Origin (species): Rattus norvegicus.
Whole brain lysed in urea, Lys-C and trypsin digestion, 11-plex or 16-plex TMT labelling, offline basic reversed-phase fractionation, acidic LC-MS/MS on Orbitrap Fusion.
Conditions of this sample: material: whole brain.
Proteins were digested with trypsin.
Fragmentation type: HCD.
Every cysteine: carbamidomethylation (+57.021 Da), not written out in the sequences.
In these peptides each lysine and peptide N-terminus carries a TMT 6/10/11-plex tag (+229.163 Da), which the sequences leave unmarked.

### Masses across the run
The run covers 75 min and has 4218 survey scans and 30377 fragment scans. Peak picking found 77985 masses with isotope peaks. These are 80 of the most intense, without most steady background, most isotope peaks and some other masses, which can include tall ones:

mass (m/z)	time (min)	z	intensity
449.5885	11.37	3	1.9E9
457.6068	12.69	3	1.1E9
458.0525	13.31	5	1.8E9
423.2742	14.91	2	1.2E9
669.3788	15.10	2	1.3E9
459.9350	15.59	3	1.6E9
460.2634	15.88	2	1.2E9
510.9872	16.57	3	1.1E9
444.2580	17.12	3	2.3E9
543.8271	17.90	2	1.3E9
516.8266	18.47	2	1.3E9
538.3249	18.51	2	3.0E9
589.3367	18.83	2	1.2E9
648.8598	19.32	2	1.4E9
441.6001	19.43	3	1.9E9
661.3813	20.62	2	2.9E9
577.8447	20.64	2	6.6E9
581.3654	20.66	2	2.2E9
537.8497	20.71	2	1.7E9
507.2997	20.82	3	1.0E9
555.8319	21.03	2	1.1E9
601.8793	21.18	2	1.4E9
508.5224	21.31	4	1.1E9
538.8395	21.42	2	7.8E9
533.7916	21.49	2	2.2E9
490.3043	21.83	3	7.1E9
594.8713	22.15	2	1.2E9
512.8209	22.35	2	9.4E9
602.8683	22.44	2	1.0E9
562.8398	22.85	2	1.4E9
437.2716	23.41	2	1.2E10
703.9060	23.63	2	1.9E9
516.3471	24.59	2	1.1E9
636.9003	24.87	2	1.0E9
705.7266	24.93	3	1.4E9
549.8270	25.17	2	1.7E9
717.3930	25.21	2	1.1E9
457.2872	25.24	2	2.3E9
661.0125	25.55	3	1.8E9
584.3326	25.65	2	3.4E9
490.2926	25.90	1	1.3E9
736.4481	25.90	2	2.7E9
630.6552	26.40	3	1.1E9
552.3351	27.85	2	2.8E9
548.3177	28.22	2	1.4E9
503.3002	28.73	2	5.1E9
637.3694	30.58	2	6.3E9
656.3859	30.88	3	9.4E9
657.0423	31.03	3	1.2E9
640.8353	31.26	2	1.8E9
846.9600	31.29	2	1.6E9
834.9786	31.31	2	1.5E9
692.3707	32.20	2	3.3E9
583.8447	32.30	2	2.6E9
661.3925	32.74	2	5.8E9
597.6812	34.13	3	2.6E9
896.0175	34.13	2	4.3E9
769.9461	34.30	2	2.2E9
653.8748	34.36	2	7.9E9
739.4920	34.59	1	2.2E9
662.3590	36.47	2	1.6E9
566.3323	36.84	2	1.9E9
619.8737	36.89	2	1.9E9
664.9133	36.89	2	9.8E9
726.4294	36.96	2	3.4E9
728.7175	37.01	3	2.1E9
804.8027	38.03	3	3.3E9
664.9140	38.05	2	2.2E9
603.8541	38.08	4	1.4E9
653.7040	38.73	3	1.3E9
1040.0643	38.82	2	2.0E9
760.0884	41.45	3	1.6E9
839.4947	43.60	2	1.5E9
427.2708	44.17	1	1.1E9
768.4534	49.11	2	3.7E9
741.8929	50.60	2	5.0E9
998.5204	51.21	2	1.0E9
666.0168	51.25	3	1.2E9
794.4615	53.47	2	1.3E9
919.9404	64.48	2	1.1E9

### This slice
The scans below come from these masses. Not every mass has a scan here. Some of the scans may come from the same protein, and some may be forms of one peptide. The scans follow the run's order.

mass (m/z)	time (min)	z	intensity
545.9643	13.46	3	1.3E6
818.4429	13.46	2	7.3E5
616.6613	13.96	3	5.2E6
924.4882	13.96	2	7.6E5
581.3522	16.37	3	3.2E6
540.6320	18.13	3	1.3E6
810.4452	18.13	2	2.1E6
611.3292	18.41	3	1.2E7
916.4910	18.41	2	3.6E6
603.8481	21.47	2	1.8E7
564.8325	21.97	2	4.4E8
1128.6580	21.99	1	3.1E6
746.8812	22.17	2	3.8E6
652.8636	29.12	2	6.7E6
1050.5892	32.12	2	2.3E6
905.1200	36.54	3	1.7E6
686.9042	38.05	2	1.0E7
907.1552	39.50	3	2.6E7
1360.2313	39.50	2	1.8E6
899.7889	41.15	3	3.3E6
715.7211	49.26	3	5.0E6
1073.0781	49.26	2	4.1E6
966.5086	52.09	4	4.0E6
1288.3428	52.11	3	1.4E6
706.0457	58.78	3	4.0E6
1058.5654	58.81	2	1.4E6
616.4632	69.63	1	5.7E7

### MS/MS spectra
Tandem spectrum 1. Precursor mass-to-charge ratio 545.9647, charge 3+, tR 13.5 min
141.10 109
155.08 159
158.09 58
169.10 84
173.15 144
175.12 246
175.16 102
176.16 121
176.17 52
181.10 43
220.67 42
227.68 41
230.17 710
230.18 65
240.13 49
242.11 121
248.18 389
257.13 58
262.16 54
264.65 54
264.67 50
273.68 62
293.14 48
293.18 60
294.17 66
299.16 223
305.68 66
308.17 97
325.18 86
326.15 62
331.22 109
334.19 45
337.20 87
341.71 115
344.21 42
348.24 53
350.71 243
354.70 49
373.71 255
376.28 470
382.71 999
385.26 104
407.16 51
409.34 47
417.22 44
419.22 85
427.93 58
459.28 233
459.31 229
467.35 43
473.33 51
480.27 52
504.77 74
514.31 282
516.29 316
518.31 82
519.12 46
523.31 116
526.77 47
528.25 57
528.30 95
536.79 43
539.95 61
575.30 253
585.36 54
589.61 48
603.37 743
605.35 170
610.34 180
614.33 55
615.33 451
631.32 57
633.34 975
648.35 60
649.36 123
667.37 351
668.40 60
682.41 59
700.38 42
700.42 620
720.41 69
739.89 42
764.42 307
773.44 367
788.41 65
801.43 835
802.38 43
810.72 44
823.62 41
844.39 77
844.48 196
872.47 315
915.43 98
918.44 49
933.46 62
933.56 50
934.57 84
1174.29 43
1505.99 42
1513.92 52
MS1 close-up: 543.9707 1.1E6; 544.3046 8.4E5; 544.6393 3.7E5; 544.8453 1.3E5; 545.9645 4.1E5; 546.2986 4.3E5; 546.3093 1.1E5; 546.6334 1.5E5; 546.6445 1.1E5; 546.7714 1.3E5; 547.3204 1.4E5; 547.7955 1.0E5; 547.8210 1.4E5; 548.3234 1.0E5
Interpreted peaks: 376.28 [y1 +K], 523.31 [y2 +M(ox)], 262.16 [y2++], 610.34 [y3 +S], 305.68 [y3++], 667.37 [y4 +G], 334.19 [y4++], 764.42 [y5 +P], 382.71 [y5++], 331.22 [b1 +T], 459.28 [b2 +Q], 633.34 [b4 +SS], 801.43 [b6 +PA], 872.47 [b7 +A], 459.31 [y2-CH4SO], 273.68 [y3-CH4SO++], 603.37 [y4-CH4SO], 649.36 [y4-H2O], 325.18 [y4-H2O++], 700.42 [y5-CH4SO], 350.71 [y5-CH4SO++], 373.71 [y5-H2O++], 536.79 [y9-H2O++], 528.30 [b3-H2O], 615.33 [b4-H2O], 518.31 [a3], 605.35 [a4], 773.44 [a6], 844.48 [a7], 141.10 [int. PA-CO], 155.08 [int. PG], 169.10 [int. PA], 240.13 [int. PAA], 242.11 [int. PGS], 230.17 [whole tag]
Suggested sequence: TQSSPAAPGSM(ox)K [near certain]
Source protein: Histone deacetylase (Hdac5, A0A8I6G4R8)

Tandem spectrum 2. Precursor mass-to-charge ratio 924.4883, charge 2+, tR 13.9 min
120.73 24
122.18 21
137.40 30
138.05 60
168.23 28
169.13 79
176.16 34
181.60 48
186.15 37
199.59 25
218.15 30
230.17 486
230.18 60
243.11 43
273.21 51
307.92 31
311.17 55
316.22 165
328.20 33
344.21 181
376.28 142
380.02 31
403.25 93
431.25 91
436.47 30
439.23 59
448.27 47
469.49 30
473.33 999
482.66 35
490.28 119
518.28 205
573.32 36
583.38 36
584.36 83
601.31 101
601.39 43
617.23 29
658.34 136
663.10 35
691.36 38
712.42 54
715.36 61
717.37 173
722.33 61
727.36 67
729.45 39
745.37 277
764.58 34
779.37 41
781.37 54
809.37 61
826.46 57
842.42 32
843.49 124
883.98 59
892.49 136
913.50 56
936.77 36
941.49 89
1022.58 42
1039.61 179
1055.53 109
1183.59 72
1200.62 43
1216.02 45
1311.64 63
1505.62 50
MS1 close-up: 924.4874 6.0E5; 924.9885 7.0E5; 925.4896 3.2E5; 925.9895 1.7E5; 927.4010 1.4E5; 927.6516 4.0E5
Interpreted peaks: 376.28 [y1 +K], 473.33 [y2 +P], 601.39 [y3 +Q], 729.45 [y4 +Q], 843.49 [y5 +N], 1039.61 [y7 +PV], 344.21 [b1 +N], 431.25 [b2 +S], 518.28 [b3 +S], 722.33 [b5 +M(ox)G], 809.37 [b6 +S], 583.38 [y3-H2O], 584.36 [y3-NH3], 712.42 [y4-NH3], 826.46 [y5-NH3], 1022.58 [y7-NH3], 601.31 [b4-CH4SO], 658.34 [b5-CH4SO], 745.37 [b6-CH4SO], 842.42 [b7-CH4SO], 941.49 [b8-CH4SO], 1055.53 [b9-CH4SO], 1183.59 [b10-CH4SO], 1311.64 [b11-CH4SO], 316.22 [a1], 403.25 [a2], 490.28 [a3], 781.37 [a6], 892.49 [precursor-CH4SO++], 243.11 [int. NQ], 311.17 [int. PVN], 439.23 [int. PVNQ], 230.17 [whole tag]
Suggested sequence: NSSM(ox)GSPVNQQPK [near certain]
Source protein: Family with sequence similarity 219, member A (Fam219a, D4AAI7)

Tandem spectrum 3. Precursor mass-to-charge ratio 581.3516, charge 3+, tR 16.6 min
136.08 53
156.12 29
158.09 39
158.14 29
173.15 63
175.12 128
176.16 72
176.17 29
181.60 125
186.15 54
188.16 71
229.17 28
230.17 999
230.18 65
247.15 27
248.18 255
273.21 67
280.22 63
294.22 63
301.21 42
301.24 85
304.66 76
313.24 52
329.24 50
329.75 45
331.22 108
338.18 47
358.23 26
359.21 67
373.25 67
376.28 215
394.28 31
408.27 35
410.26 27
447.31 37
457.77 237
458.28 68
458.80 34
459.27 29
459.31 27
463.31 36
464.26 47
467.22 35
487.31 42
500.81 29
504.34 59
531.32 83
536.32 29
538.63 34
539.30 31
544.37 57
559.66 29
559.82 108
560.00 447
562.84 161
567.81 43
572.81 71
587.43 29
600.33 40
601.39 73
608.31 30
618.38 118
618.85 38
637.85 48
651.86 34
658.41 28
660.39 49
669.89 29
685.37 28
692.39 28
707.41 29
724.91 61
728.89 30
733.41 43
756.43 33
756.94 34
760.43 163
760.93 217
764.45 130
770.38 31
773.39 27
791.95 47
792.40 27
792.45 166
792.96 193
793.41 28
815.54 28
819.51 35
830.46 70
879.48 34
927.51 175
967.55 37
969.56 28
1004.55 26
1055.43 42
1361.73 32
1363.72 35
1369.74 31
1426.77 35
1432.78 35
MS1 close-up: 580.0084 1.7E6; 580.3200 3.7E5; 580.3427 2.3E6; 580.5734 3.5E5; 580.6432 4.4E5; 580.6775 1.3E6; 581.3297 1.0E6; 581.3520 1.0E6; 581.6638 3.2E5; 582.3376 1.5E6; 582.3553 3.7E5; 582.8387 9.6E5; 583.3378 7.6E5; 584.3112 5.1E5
Interpreted peaks: 376.28 [y1 +K], 504.34 [y2 +Q], 618.38 [y3 +N], 733.41 [y4 +D], 830.46 [y5 +P], 927.51 [y6 +P], 464.26 [y6++], 707.41 [y8++ +EK], 329.24 [b1 +V], 458.28 [b2 +E], 815.54 [b3 +K], 408.27 [b3++], 562.84 [b6++ +PPD], 487.31 [y2-NH3], 301.24 [a1], 230.17 [whole tag]
Suggested sequence: VEKPPDNQK [near certain]
Source protein: THO complex subunit 2 (Thoc2, A0A0G2K8V3)

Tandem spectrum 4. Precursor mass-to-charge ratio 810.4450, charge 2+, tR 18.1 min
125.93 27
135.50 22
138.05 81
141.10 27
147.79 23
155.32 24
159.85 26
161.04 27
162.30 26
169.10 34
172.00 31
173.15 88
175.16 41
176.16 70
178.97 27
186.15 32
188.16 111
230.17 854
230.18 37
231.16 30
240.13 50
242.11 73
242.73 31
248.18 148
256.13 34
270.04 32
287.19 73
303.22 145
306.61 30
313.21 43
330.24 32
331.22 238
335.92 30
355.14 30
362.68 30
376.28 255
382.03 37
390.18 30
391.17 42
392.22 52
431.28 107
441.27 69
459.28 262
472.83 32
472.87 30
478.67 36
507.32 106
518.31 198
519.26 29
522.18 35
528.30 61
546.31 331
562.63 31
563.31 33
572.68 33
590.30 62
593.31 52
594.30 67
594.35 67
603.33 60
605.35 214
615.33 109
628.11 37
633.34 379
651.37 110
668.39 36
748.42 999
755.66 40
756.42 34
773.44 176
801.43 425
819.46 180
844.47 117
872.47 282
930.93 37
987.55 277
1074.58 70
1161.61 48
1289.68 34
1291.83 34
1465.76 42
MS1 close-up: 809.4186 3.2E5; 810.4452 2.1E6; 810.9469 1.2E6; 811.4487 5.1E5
Against scan 1, this peptide measures about 16.00 Da lighter. Recurring here: scan 1's b1, b2, b4, b6, b7 and y1. Moved by the same mass: scan 1's y2 to 507.32, y3 to 594.35, y4 to 651.37, y5 to 748.42.
Interpreted peaks: 376.28 [y1 +K], 507.32 [y2 +M], 594.35 [y3 +S], 651.37 [y4 +G], 748.42 [y5 +P], 819.46 [y6 +A], 987.55 [y8 +PA], 1074.58 [y9 +S], 1161.61 [y10 +S], 1289.68 [y11 +Q], 331.22 [b1 +T], 459.28 [b2 +Q], 546.31 [b3 +S], 633.34 [b4 +S], 801.43 [b6 +PA], 872.47 [b7 +A], 441.27 [b2-H2O], 528.30 [b3-H2O], 615.33 [b4-H2O], 303.22 [a1], 431.28 [a2], 518.31 [a3], 605.35 [a4], 773.44 [a6], 844.47 [a7], 141.10 [int. PA-CO], 169.10 [int. PA], 240.13 [int. PAA], 242.11 [int. PGS], 256.13 [int. SPA], 230.17 [whole tag]
Suggested sequence: TQSSPAAPGSMK [near certain]
Source protein: Histone deacetylase (Hdac5, A0A8I6G4R8)

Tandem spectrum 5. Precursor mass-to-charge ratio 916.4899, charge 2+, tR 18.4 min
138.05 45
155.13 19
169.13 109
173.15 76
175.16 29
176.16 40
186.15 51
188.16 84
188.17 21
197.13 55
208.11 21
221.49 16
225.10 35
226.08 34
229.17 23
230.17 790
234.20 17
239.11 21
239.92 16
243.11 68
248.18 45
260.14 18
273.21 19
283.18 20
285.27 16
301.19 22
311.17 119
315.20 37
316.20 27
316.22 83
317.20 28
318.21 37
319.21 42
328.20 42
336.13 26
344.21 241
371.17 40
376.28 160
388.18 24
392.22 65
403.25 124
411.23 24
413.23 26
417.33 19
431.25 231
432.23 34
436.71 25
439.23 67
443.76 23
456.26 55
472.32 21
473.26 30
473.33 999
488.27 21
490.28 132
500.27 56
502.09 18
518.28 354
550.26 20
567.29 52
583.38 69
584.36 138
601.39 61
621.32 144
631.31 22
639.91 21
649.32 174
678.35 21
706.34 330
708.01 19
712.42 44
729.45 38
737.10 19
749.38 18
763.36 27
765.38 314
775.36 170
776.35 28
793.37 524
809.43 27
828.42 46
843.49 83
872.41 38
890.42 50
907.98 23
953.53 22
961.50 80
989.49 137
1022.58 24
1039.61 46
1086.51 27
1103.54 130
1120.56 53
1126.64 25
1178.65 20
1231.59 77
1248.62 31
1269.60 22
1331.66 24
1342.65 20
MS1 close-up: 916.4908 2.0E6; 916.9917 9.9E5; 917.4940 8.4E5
Compared with scan 2, this peptide measures about 16.00 Da lighter. Shared peaks include scan 2's b2, b3, y1, y2, y3, y4, y5 and y7. Moved by the same mass: scan 2's b5 to 706.34, b6 to 793.37.
Interpreted peaks: 376.28 [y1 +K], 473.33 [y2 +P], 601.39 [y3 +Q], 729.45 [y4 +Q], 843.49 [y5 +N], 1039.61 [y7 +PV], 1126.64 [y8 +S], 344.21 [b1 +N], 431.25 [b2 +S], 518.28 [b3 +S], 649.32 [b4 +M], 706.34 [b5 +G], 793.37 [b6 +S], 890.42 [b7 +P], 989.49 [b8 +V], 1103.54 [b9 +N], 1231.59 [b10 +Q], 583.38 [y3-H2O], 584.36 [y3-NH3], 712.42 [y4-NH3], 1022.58 [y7-NH3], 413.23 [b2-H2O], 500.27 [b3-H2O], 631.31 [b4-H2O], 775.36 [b6-H2O], 776.35 [b6-NH3], 872.41 [b7-H2O], 1086.51 [b9-NH3], 316.22 [a1], 403.25 [a2], 490.28 [a3], 621.32 [a4], 678.35 [a5], 765.38 [a6], 961.50 [a8], 907.98 [precursor-NH3++], 169.13 [int. PV-CO], 197.13 [int. PV], 243.11 [int. NQ], 311.17 [int. PVN], 371.17 [int. NQQ], 439.23 [int. PVNQ], 567.29 [int. PVNQQ], 230.17 [whole tag]
Suggested sequence: NSSMGSPVNQQPK [near certain]
Source protein: Family with sequence similarity 219, member A (Fam219a, D4AAI7)

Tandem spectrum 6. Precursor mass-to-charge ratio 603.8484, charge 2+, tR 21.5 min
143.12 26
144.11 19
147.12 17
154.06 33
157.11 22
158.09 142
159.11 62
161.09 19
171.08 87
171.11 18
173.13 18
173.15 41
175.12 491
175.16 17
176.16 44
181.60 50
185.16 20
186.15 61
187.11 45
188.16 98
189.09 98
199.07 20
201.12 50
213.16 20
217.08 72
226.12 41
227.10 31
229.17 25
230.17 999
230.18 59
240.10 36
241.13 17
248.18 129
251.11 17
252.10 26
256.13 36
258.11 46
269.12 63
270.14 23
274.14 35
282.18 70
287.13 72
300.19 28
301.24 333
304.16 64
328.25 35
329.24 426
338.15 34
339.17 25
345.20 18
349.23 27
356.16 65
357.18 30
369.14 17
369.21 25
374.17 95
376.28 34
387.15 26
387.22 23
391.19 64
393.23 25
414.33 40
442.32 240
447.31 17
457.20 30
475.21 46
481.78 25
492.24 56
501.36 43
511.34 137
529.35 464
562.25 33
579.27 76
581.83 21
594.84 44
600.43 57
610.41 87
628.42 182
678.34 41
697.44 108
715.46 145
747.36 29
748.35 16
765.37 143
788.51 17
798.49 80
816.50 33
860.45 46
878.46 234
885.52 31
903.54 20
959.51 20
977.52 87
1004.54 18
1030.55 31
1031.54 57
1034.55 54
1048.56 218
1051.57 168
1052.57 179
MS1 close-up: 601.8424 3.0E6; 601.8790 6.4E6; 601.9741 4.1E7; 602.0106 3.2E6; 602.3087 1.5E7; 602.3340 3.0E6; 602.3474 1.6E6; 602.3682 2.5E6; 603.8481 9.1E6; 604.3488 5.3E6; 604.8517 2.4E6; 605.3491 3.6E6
Interpreted peaks: 175.12 [y1 +R], 304.16 [y2 +E], 391.19 [y3 +S], 492.24 [y4 +T], 579.27 [y5 +S], 678.34 [y6 +V], 765.37 [y7 +S], 878.46 [y8 +I], 329.24 [b1 +V], 442.32 [b2 +I], 529.35 [b3 +S], 628.42 [b4 +V], 715.46 [b5 +S], 816.50 [b6 +T], 903.54 [b7 +S], 157.11 [y1-H2O], 158.09 [y1-NH3], 287.13 [y2-NH3], 374.17 [y3-NH3], 475.21 [y4-NH3], 562.25 [y5-NH3], 747.36 [y7-H2O], 748.35 [y7-NH3], 860.45 [y8-H2O], 511.34 [b3-H2O], 610.41 [b4-H2O], 697.44 [b5-H2O], 798.49 [b6-H2O], 885.52 [b7-H2O], 301.24 [a1], 414.33 [a2], 501.36 [a3], 600.43 [a4], 788.51 [a6], 594.84 [precursor-H2O++], 159.11 [int. SV-CO], 161.09 [int. ST-CO], 171.08 [int. ST-H2O], 173.13 [int. IS-CO], 187.11 [int. SV], 189.09 [int. ST], 199.07 [int. SE-H2O], 201.12 [int. IS], 217.08 [int. SE], 256.13 [int. SVS-H2O], 274.14 [int. SVS], 282.18 [int. ISV-H2O], 300.19 [int. ISV], 387.22 [int. ISVS], 230.17 [whole tag]
Suggested sequence: VISVSTSER [near certain]
Source protein: Enhancer of mRNA-decapping protein 4 (Edc4, Q3ZAV8)

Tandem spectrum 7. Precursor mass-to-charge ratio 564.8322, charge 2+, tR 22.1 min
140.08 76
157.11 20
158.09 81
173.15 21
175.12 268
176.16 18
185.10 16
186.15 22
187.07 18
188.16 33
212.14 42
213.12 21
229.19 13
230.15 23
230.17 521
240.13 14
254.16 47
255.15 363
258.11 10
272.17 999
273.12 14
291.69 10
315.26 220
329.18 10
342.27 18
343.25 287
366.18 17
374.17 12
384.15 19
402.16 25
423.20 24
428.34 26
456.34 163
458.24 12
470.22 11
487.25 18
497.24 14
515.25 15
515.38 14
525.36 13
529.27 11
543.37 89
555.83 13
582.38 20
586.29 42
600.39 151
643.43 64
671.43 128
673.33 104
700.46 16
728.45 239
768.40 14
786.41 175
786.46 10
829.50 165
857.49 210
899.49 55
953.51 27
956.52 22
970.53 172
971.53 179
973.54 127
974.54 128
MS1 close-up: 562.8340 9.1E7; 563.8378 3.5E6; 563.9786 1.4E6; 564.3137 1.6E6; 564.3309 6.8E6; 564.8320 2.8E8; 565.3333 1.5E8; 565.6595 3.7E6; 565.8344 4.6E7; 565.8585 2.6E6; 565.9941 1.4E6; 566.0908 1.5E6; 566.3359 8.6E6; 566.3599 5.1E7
Interpreted peaks: 175.12 [y1 +R], 272.17 [y2 +P], 458.24 [y4 +GE], 529.27 [y5 +A], 586.29 [y6 +G], 673.33 [y7 +S], 786.41 [y8 +L], 343.25 [b1 +I], 456.34 [b2 +L], 543.37 [b3 +S], 600.39 [b4 +G], 671.43 [b5 +A], 728.45 [b6 +G], 857.49 [b7 +E], 157.11 [y1-H2O], 158.09 [y1-NH3], 254.16 [y2-H2O], 255.15 [y2-NH3], 768.40 [y8-H2O], 525.36 [b3-H2O], 582.38 [b4-H2O], 315.26 [a1], 428.34 [a2], 515.38 [a3], 643.43 [a5], 700.46 [a6], 829.50 [a7], 555.83 [precursor-H2O++], 187.07 [int. GE], 258.11 [int. AGE], 273.12 [int. SGAG], 329.18 [int. LSGA], 230.17 [whole tag]
Suggested sequence: ILSGAGEPR [near certain]
Source protein: Plasma membrane calcium-transporting ATPase 2 (Atp2b2, P11506)

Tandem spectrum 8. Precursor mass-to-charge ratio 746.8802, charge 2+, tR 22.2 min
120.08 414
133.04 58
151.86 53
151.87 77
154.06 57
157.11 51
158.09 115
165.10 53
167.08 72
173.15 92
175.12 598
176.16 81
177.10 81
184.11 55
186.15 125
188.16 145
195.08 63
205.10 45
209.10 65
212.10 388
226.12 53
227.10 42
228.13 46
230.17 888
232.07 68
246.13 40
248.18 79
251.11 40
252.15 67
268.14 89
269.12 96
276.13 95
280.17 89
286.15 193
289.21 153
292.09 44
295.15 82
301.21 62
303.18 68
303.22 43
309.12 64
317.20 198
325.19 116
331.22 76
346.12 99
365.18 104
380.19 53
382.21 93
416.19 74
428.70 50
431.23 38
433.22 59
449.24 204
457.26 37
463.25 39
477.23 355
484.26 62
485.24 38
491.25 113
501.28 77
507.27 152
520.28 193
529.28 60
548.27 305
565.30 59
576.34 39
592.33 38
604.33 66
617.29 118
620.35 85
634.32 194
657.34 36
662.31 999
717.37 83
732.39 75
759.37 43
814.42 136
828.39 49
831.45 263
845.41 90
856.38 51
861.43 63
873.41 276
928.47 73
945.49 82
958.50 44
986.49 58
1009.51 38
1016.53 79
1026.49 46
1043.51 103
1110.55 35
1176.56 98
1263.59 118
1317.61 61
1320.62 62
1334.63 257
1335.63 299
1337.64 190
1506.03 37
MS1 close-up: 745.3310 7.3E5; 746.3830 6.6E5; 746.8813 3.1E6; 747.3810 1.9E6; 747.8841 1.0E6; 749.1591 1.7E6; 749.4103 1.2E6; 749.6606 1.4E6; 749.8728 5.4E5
Interpreted peaks: 175.12 [y1 +R], 303.18 [y2 +Q], 507.27 [y4 +GF], 620.35 [y5 +L], 831.45 [y7 +PN], 945.49 [y8 +N], 1016.53 [y9 +A], 1176.56 [y10 +C], 317.20 [b1 +S], 477.23 [b2 +C], 548.27 [b3 +A], 662.31 [b4 +N], 759.37 [b5 +P], 873.41 [b6 +N], 986.49 [b7 +L], 1043.51 [b8 +G], 157.11 [y1-H2O], 158.09 [y1-NH3], 286.15 [y2-NH3], 433.22 [y3-NH3], 717.37 [y6-NH3], 814.42 [y7-NH3], 928.47 [y8-NH3], 856.38 [b6-NH3], 1026.49 [b8-NH3], 289.21 [a1], 449.24 [a2], 520.28 [a3], 634.32 [a4], 845.41 [a6], 958.50 [a7], 177.10 [int. GF-CO], 184.11 [int. NP-CO], 205.10 [int. GF], 212.10 [int. NP], 228.13 [int. NL], 232.07 [int. CA], 276.13 [int. FQ], 325.19 [int. PNL], 346.12 [int. CAN], 382.21 [int. PNLG], 529.28 [int. PNLGF], 657.34 [int. PNLGFQ], 120.08 [Imm-F], 133.04 [Imm-C(cam)], 230.17 [whole tag]
Suggested sequence: SCANPNLGFQR [near certain]
Source protein: Dual specificity phosphatase 22 (Dusp22, A0ABK0L5Q0)

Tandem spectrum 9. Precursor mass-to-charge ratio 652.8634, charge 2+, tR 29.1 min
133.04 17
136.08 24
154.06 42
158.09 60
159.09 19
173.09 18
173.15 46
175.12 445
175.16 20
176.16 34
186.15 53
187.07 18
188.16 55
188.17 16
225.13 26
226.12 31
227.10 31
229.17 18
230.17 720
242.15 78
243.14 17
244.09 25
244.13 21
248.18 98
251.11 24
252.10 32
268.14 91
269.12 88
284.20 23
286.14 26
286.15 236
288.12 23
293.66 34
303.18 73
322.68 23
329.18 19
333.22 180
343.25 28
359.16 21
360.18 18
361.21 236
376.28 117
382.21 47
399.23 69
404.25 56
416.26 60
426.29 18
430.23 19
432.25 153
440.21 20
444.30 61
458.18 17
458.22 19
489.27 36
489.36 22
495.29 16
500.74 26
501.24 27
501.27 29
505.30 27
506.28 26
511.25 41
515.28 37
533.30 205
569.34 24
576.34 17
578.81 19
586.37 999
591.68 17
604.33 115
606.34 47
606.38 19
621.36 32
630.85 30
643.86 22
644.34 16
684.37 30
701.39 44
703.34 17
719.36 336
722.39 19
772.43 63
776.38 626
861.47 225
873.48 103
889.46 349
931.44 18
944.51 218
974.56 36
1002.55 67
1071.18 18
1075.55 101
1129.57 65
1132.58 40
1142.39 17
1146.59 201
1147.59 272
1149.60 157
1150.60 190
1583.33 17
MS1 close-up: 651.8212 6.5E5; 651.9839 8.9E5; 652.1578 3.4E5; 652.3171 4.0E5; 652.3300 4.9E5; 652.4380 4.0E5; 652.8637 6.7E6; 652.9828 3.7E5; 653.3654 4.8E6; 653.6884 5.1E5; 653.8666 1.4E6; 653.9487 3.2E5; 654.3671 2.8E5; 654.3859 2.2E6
Interpreted peaks: 175.12 [y1 +R], 303.18 [y2 +Q], 416.26 [y3 +I], 586.37 [y5 +GI], 719.36 [b5], 776.38 [b6 +G], 889.46 [b7 +I], 1002.55 [b8 +I], 158.09 [y1-NH3], 286.15 [y2-NH3], 399.23 [y3-NH3], 569.34 [y5-NH3], 861.47 [a7], 974.56 [a8], 643.86 [precursor-H2O++], 644.34 [precursor-NH3++], 284.20 [int. GII], 230.17 [whole tag]
Suggested sequence: SPASM(ox)GIIQR [very likely]
Source protein: Glycerol-3-phosphate acyltransferase 3 (Gpat3, Q4V8J4)

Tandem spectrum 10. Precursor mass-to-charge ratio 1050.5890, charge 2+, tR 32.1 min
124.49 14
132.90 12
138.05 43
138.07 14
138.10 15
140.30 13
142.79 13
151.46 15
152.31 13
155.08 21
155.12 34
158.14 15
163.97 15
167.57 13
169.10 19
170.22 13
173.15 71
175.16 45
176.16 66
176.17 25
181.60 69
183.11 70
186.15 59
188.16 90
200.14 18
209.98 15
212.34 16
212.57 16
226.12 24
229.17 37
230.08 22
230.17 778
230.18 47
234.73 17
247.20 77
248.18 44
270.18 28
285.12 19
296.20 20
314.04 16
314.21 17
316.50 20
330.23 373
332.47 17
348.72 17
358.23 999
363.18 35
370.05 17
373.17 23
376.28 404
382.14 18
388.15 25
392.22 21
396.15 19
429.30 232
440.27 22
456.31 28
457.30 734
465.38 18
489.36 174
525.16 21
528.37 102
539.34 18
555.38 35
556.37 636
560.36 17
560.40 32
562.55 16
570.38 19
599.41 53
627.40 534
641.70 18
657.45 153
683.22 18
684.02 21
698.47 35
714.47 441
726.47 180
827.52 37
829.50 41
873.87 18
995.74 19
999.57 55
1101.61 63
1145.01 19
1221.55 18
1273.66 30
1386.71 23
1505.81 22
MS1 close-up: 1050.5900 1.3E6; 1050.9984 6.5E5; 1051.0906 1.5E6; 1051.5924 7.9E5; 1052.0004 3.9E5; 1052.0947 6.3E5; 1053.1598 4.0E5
Interpreted peaks: 376.28 [y1 +K], 489.36 [y2 +L], 560.40 [y3 +A], 657.45 [y4 +P], 714.47 [y5 +G], 829.50 [y6 +D], 1101.61 [y9 +GTN], 1273.66 [y11 +GD], 358.23 [b1 +Q], 457.30 [b2 +V], 556.37 [b3 +V], 627.40 [b4 +A], 726.47 [b5 +V], 827.52 [b6 +T], 999.57 [b8 +GD], 1386.71 [b12], 440.27 [b2-NH3], 539.34 [b3-NH3], 330.23 [a1], 429.30 [a2], 528.37 [a3], 599.41 [a4], 698.47 [a5], 155.08 [int. GP], 169.10 [int. PA], 226.12 [int. GPA], 230.08 [int. ND], 270.18 [int. VVA], 373.17 [int. VTGD], 388.15 [int. DGTN], 230.17 [whole tag]
Suggested sequence: QVVAVTGDGTNDGPALK [near certain]
Source protein: Plasma membrane calcium-transporting ATPase 2 (Atp2b2, P11506) (or a close relative)

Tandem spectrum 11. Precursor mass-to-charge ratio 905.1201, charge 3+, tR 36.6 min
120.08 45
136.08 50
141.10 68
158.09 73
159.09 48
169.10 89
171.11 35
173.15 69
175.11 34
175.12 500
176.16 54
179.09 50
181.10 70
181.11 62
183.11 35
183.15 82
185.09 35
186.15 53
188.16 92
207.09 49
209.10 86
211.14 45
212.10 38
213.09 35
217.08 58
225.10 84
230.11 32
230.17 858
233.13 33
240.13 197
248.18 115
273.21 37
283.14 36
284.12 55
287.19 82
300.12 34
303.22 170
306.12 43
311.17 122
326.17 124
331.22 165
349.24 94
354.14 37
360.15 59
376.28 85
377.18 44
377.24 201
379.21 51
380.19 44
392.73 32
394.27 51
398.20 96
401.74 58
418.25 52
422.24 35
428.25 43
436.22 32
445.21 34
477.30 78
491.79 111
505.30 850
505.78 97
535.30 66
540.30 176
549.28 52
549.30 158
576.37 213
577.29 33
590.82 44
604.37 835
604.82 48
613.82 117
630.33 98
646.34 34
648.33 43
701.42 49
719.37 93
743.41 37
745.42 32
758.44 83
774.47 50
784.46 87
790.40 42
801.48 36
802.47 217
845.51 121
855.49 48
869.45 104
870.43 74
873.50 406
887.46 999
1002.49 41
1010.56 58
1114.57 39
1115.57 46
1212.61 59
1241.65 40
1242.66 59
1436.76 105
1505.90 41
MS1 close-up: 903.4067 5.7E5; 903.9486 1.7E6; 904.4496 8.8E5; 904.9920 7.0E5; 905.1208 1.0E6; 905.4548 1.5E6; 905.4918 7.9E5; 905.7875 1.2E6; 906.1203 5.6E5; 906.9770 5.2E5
Interpreted peaks: 175.12 [y1 +R], 377.18 [y3 +SD], 577.29 [y5 +SI], 648.33 [y6 +A], 719.37 [y7 +A], 790.40 [y8 +A], 887.46 [y9 +P], 1002.49 [y10 +D], 1115.57 [y11 +L], 1212.61 [y12 +P], 377.24 [b1 +F], 505.30 [b2 +Q], 604.37 [b3 +V], 701.42 [b4 +P], 802.47 [b5 +T], 873.50 [b6 +A], 1010.56 [b7 +H], 505.78 [b7++], 549.30 [b8++ +S], 613.82 [b9++ +E], 158.09 [y1-NH3], 360.15 [y3-NH3], 869.45 [y9-H2O], 870.43 [y9-NH3], 784.46 [b5-H2O], 855.49 [b6-H2O], 540.30 [b8-H2O++], 604.82 [b9-H2O++], 349.24 [a1], 477.30 [a2], 576.37 [a3], 774.47 [a5], 845.51 [a6], 141.10 [int. PA-CO], 169.10 [int. PA], 181.11 [int. AH-CO], 183.15 [int. PL-CO], 185.09 [int. DP-CO], 207.09 [int. HS-H2O], 209.10 [int. AH], 211.14 [int. PL], 212.10 [int. AAS-H2O], 213.09 [int. DP], 217.08 [int. SE], 225.10 [int. HS], 230.11 [int. AAS], 240.13 [int. PAA], 284.12 [int. DPA], 311.17 [int. PAAA], 326.17 [int. PLD], 354.14 [int. HSE], 398.20 [int. PAAAS], 120.08 [Imm-F], 230.17 [whole tag]
Suggested sequence: FQVPTAHSEM(ox)QPLDPAAASISDR [near certain]
Source protein: Family with sequence similarity 219, member A (Fam219a, D4AAI7)

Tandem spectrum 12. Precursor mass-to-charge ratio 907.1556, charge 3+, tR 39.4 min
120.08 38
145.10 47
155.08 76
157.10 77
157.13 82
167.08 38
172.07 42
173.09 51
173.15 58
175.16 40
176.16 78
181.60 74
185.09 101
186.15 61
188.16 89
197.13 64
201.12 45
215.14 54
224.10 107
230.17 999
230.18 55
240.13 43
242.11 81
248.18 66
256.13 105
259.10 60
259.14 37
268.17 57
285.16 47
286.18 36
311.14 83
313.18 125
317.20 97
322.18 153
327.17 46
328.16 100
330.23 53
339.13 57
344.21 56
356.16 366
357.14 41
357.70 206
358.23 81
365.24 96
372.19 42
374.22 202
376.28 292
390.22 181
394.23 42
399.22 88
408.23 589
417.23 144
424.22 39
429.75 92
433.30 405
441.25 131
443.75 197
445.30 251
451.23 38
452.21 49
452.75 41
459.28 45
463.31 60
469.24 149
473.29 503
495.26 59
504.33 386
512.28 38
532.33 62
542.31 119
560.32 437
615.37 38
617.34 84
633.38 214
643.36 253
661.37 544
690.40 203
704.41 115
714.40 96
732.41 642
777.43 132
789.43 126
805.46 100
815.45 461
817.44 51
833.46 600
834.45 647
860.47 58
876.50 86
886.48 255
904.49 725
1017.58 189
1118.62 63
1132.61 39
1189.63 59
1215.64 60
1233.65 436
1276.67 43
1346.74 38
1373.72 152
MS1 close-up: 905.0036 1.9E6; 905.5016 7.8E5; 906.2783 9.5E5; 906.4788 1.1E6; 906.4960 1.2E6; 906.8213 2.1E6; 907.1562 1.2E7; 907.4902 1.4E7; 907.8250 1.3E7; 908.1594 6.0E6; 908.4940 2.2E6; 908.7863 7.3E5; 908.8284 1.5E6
Interpreted peaks: 376.28 [y1 +K], 433.30 [y2 +G], 504.33 [y3 +A], 633.38 [y4 +E], 690.40 [y5 +G], 777.43 [y6 +S], 834.45 [y7 +G], 1132.61 [y10 +NLA], 1189.63 [y11 +G], 1276.67 [y12 +S], 1373.72 [y13 +P], 317.20 [b1 +S], 374.22 [b2 +G], 473.29 [b3 +V], 560.32 [b4 +S], 661.37 [b5 +T], 732.41 [b6 +A], 833.46 [b7 +T], 904.49 [b8 +A], 1017.58 [b9 +I], 1118.62 [b10 +T], 1233.65 [b11 +D], 1346.74 [b12 +I], 615.37 [y4-H2O], 542.31 [b4-H2O], 643.36 [b5-H2O], 714.40 [b6-H2O], 815.45 [b7-H2O], 886.48 [b8-H2O], 1215.64 [b11-H2O], 445.30 [a3], 532.33 [a4], 704.41 [a6], 805.46 [a7], 876.50 [a8], 145.10 [int. TA-CO], 155.08 [int. TA-H2O], 157.10 [int. GV], 167.08 [int. PS-H2O], 172.07 [int. GN], 173.09 [int. TA], 185.09 [int. PS], 197.13 [int. IT-H2O], 215.14 [int. IT], 224.10 [int. PSG-H2O], 242.11 [int. PSG], 259.10 [int. SGN], 268.17 [int. TAI-H2O], 285.16 [int. GNL], 286.18 [int. TAI], 356.16 [int. PSGN], 372.19 [int. SGNL], 469.24 [int. PSGNL], 230.17 [whole tag]
Suggested sequence: SGVSTATAITDIPSGNLAGSGEAGK [near certain]
Source protein: Coronin (Coro1b, G3V940)

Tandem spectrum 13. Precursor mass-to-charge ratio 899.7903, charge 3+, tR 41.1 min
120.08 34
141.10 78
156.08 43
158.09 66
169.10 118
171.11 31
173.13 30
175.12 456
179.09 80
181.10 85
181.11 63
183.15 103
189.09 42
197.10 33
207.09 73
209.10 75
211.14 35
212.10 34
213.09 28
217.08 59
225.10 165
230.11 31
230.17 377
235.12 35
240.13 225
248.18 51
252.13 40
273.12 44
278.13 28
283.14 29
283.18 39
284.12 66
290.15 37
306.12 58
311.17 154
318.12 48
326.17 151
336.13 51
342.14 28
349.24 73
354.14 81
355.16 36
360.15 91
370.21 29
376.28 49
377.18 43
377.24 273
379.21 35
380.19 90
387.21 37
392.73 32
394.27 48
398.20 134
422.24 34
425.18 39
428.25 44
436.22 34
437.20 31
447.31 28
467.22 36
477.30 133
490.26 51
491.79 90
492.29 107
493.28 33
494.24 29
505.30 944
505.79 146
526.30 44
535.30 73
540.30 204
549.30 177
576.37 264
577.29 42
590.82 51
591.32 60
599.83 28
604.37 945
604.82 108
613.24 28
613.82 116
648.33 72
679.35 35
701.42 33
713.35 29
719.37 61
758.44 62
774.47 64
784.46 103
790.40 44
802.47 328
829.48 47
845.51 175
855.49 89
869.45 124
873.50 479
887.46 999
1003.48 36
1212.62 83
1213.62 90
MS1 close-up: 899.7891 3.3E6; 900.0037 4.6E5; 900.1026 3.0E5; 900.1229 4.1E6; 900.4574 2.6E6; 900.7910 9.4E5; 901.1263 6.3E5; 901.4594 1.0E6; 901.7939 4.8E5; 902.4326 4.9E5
Relative to scan 11, this peptide measures about 15.99 Da lighter. Recurring here: scan 11's y1, y3, y5, y6, y7, y8, y9 and y12.
Interpreted peaks: 175.12 [y1 +R], 290.15 [y2 +D], 377.18 [y3 +S], 490.26 [y4 +I], 577.29 [y5 +S], 648.33 [y6 +A], 719.37 [y7 +A], 790.40 [y8 +A], 887.46 [y9 +P], 1212.62 [y12 +PLD], 377.24 [b1 +F], 505.30 [b2 +Q], 604.37 [b3 +V], 701.42 [b4 +P], 802.47 [b5 +T], 873.50 [b6 +A], 505.79 [b7++ +H], 549.30 [b8++ +S], 613.82 [b9++ +E], 679.35 [b10++ +M], 158.09 [y1-NH3], 273.12 [y2-NH3], 360.15 [y3-NH3], 869.45 [y9-H2O], 784.46 [b5-H2O], 855.49 [b6-H2O], 540.30 [b8-H2O++], 604.82 [b9-H2O++], 349.24 [a1], 477.30 [a2], 576.37 [a3], 774.47 [a5], 845.51 [a6], 141.10 [int. PA-CO], 169.10 [int. PA], 181.11 [int. AH-CO], 183.15 [int. PL-CO], 189.09 [int. SE-CO], 197.10 [int. HS-CO], 207.09 [int. HS-H2O], 209.10 [int. AH], 211.14 [int. PL], 212.10 [int. AAS-H2O], 213.09 [int. DP], 217.08 [int. SE], 225.10 [int. HS], 230.11 [int. AAS], 240.13 [int. PAA], 284.12 [int. DPA], 311.17 [int. PAAA], 326.17 [int. PLD], 336.13 [int. HSE-H2O], 354.14 [int. HSE], 355.16 [int. DPAA], 398.20 [int. PAAAS], 425.18 [int. AHSE], 494.24 [int. PTAHS], 120.08 [Imm-F], 230.17 [whole tag], 1213.62 [y12 iso1]
Suggested sequence: FQVPTAHSEMQPLDPAAASISDR [near certain]
Source protein: Family with sequence similarity 219, member A (Fam219a, D4AAI7)

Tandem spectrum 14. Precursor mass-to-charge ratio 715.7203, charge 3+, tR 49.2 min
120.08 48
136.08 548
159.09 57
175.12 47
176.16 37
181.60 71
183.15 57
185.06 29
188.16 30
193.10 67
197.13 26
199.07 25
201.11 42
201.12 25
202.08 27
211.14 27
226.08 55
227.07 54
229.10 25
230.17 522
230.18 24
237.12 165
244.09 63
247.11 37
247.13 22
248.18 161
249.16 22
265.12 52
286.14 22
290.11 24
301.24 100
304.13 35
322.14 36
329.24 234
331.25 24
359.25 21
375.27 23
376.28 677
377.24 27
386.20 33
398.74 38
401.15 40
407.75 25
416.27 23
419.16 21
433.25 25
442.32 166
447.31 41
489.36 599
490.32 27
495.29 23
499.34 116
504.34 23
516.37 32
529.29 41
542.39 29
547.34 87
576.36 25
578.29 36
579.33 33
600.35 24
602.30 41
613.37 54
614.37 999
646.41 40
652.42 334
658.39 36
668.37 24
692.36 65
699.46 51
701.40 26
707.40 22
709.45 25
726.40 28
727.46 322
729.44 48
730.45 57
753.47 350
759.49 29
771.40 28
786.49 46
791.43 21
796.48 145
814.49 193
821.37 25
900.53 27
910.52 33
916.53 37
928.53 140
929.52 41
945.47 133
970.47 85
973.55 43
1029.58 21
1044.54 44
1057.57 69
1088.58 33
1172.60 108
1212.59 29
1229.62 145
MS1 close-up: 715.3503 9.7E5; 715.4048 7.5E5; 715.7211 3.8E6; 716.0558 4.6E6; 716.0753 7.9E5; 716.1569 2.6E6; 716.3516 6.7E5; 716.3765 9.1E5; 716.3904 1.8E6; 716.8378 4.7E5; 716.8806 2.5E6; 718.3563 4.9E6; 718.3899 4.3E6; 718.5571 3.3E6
Interpreted peaks: 376.28 [y1 +K], 489.36 [y2 +L], 652.42 [y3 +Y], 753.47 [y4 +T], 377.24 [y4++], 916.53 [y5 +Y], 973.55 [y6 +G], 1088.58 [y7 +D], 329.24 [b1 +V], 442.32 [b2 +L], 499.34 [b3 +G], 614.37 [b4 +D], 727.46 [b5 +L], 814.49 [b6 +S], 928.53 [b7 +N], 1057.57 [b8 +E], 1172.60 [b9 +D], 1229.62 [b10 +G], 359.25 [y1-NH3], 709.45 [b5-H2O], 796.48 [b6-H2O], 910.52 [b7-H2O], 1212.59 [b10-NH3], 301.24 [a1], 699.46 [a5], 786.49 [a6], 900.53 [a7], 1029.58 [a8], 201.12 [int. LS], 202.08 [int. SN], 226.08 [int. NE-H2O], 237.12 [int. YT-CO], 244.09 [int. NE], 247.11 [int. YT-H2O], 265.12 [int. YT], 286.14 [int. LGD], 304.13 [int. GYT-H2O], 322.14 [int. GYT], 136.08 [Imm-Y], 230.17 [whole tag]
Suggested sequence: VLGDLSNEDGYTYLK [near certain]
Source protein: Methylcrotonoyl-CoA carboxylase subunit alpha, mitochondrial (Mccc1, Q5I0C3)

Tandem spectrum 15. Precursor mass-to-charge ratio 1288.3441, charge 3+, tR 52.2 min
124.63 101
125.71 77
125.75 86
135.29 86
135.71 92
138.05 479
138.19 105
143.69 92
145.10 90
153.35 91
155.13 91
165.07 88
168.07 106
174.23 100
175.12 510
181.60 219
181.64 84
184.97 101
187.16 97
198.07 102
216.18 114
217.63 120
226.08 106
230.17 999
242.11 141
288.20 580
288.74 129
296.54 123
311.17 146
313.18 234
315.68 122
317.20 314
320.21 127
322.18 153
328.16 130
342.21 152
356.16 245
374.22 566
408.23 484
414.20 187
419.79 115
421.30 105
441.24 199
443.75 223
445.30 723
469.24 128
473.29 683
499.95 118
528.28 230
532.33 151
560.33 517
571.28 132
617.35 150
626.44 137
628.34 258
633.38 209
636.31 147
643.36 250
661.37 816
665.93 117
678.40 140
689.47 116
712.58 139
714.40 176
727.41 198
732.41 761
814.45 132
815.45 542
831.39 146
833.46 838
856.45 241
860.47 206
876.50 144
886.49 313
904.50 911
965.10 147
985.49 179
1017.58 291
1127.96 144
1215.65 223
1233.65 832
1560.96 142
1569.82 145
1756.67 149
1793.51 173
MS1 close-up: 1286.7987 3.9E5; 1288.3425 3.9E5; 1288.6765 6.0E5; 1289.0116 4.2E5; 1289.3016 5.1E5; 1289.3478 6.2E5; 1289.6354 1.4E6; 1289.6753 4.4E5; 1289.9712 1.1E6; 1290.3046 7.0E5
Against scan 12, this peptide measures about 1143.57 Da heavier. The peaks in common include scan 12's b3, b4, b5, b6, b7, b8, b9 and b11.
Interpreted peaks: 175.12 [y1 +R], 288.20 [y2 +L], 317.20 [b1 +S], 374.22 [b2 +G], 473.29 [b3 +V], 560.33 [b4 +S], 661.37 [b5 +T], 732.41 [b6 +A], 833.46 [b7 +T], 904.50 [b8 +A], 1017.58 [b9 +I], 1233.65 [b11 +TD], 528.28 [y4-NH3], 628.34 [y5-CH4SO], 727.41 [y6-CH4SO], 856.45 [y7-CH4SO], 985.49 [y8-CH4SO], 643.36 [b5-H2O], 714.40 [b6-H2O], 815.45 [b7-H2O], 886.49 [b8-H2O], 1215.65 [b11-H2O], 445.30 [a3], 532.33 [a4], 633.38 [a5], 876.50 [a8], 242.11 [int. PSG], 356.16 [int. PSGN], 469.24 [int. PSGNL], 230.17 [whole tag]
Suggested sequence: SGVSTATAITDIPSGNLAGSGEAGKLEEVM(ox)QELR [very likely]
Source protein: Coronin (Coro1b, G3V940)

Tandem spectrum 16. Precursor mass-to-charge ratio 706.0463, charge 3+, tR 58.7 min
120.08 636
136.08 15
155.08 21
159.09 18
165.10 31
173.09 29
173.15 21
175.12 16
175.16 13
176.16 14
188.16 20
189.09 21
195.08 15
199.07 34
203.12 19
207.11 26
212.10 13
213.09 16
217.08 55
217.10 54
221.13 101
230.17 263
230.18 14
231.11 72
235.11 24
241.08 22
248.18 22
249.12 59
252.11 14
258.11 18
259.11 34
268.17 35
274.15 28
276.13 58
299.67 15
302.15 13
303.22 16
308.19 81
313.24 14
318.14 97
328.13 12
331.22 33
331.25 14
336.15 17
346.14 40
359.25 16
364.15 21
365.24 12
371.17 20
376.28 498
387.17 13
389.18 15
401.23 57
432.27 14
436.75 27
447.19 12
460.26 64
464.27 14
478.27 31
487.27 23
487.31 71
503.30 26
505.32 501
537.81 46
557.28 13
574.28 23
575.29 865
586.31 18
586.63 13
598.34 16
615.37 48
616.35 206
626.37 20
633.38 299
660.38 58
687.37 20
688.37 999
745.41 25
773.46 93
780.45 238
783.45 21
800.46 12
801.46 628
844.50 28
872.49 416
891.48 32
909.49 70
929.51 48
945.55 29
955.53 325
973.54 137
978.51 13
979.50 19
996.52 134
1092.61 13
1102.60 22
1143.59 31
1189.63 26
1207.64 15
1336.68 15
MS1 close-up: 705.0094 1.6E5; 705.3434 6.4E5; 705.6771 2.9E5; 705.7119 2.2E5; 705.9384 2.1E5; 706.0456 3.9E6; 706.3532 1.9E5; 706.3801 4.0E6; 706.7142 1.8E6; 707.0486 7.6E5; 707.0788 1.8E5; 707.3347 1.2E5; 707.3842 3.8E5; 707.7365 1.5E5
Interpreted peaks: 376.28 [y1 +K], 505.32 [y2 +E], 633.38 [y3 +Q], 780.45 [y4 +F], 909.49 [y5 +E], 996.52 [y6 +S], 1143.59 [y7 +F], 331.22 [b1 +T], 460.26 [b2 +E], 575.29 [b3 +D], 688.37 [b4 +L], 801.46 [b5 +L], 872.49 [b6 +A], 973.54 [b7 +T], 1207.64 [b9 +FS], 1336.68 [b10 +E], 359.25 [y1-NH3], 487.31 [y2-H2O], 615.37 [y3-H2O], 616.35 [y3-NH3], 308.19 [y3-H2O++], 891.48 [y5-H2O], 978.51 [y6-H2O], 979.50 [y6-NH3], 557.28 [b3-H2O], 783.45 [b5-H2O], 955.53 [b7-H2O], 1102.60 [b8-H2O], 1189.63 [b9-H2O], 303.22 [a1], 432.27 [a2], 660.38 [a4], 773.46 [a5], 844.50 [a6], 945.55 [a7], 155.08 [int. AT-H2O], 173.09 [int. AT], 189.09 [int. SE-CO], 199.07 [int. SE-H2O], 207.11 [int. FS-CO], 217.08 [int. SE], 217.10 [int. FS-H2O], 221.13 [int. TF-CO], 231.11 [int. TF-H2O], 235.11 [int. FS], 249.12 [int. TF], 258.11 [int. QE], 276.13 [int. FQ], 318.14 [int. TFS-H2O], 336.15 [int. TFS], 346.14 [int. FSE-H2O], 364.15 [int. FSE], 120.08 [Imm-F], 230.17 [whole tag]
Suggested sequence: TEDLLATFSEFQEK [near certain]
Source protein: R3H domain and coiled-coil containing 1 (R3hcc1, F1LZB0)

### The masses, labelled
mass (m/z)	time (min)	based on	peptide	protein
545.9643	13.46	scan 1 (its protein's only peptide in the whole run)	TQSSPAAPGSM(ox)K	Hdac5 (rests on one peptide)
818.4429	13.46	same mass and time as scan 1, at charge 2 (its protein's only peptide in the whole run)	TQSSPAAPGSM(ox)K	Hdac5 (rests on one peptide)
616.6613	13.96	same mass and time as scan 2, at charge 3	NSSM(ox)GSPVNQQPK	Fam219a
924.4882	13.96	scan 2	NSSM(ox)GSPVNQQPK	Fam219a
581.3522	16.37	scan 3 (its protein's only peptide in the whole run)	VEKPPDNQK	Thoc2 (rests on one peptide)
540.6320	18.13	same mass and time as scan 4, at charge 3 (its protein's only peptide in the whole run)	TQSSPAAPGSMK	Hdac5 (rests on one peptide)
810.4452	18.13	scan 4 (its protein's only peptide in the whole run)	TQSSPAAPGSMK	Hdac5 (rests on one peptide)
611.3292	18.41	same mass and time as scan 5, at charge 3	NSSMGSPVNQQPK	Fam219a
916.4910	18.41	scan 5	NSSMGSPVNQQPK	Fam219a
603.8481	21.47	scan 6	VISVSTSER	Edc4
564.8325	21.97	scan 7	ILSGAGEPR	Atp2b2
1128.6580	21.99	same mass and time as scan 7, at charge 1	ILSGAGEPR	Atp2b2
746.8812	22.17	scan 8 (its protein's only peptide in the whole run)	SCANPNLGFQR	Dusp22 (rests on one peptide)
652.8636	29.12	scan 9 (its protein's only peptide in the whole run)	SPASM(ox)GIIQR	Gpat3 (rests on one peptide)
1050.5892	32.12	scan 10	QVVAVTGDGTNDGPALK	Atp2b2 (or a close relative)
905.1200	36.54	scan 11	FQVPTAHSEM(ox)QPLDPAAASISDR	Fam219a
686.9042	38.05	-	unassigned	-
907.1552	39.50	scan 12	SGVSTATAITDIPSGNLAGSGEAGK	Coro1b
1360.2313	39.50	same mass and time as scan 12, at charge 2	SGVSTATAITDIPSGNLAGSGEAGK	Coro1b
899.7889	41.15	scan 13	FQVPTAHSEMQPLDPAAASISDR	Fam219a
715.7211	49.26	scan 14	VLGDLSNEDGYTYLK	Mccc1
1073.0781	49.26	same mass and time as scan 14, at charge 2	VLGDLSNEDGYTYLK	Mccc1
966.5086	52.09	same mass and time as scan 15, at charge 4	SGVSTATAITDIPSGNLAGSGEAGKLEEVM(ox)QELR	Coro1b
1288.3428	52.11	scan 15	SGVSTATAITDIPSGNLAGSGEAGKLEEVM(ox)QELR	Coro1b
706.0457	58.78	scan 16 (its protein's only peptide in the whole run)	TEDLLATFSEFQEK	R3hcc1 (rests on one peptide)
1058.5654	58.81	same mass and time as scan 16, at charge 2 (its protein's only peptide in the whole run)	TEDLLATFSEFQEK	R3hcc1 (rests on one peptide)
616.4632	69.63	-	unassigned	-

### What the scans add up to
- Scans 2, 5, 11 and 13: 2 peptides of Family with sequence similarity 219, member A (Fam219a, D4AAI7). These scans cover residues 8-30 and 67-79 of its 185 residues.
- Scans 7 and 10: 2 peptides of Plasma membrane calcium-transporting ATPase 2 (Atp2b2, P11506). These scans cover residues 638-646 and 813-829 of its 1243 residues. 1 of the peptides could also come from a close relative.
- Scans 12 and 15: 2 peptides of Coronin (Coro1b, G3V940). These scans cover residues 430-463 of its 491 residues.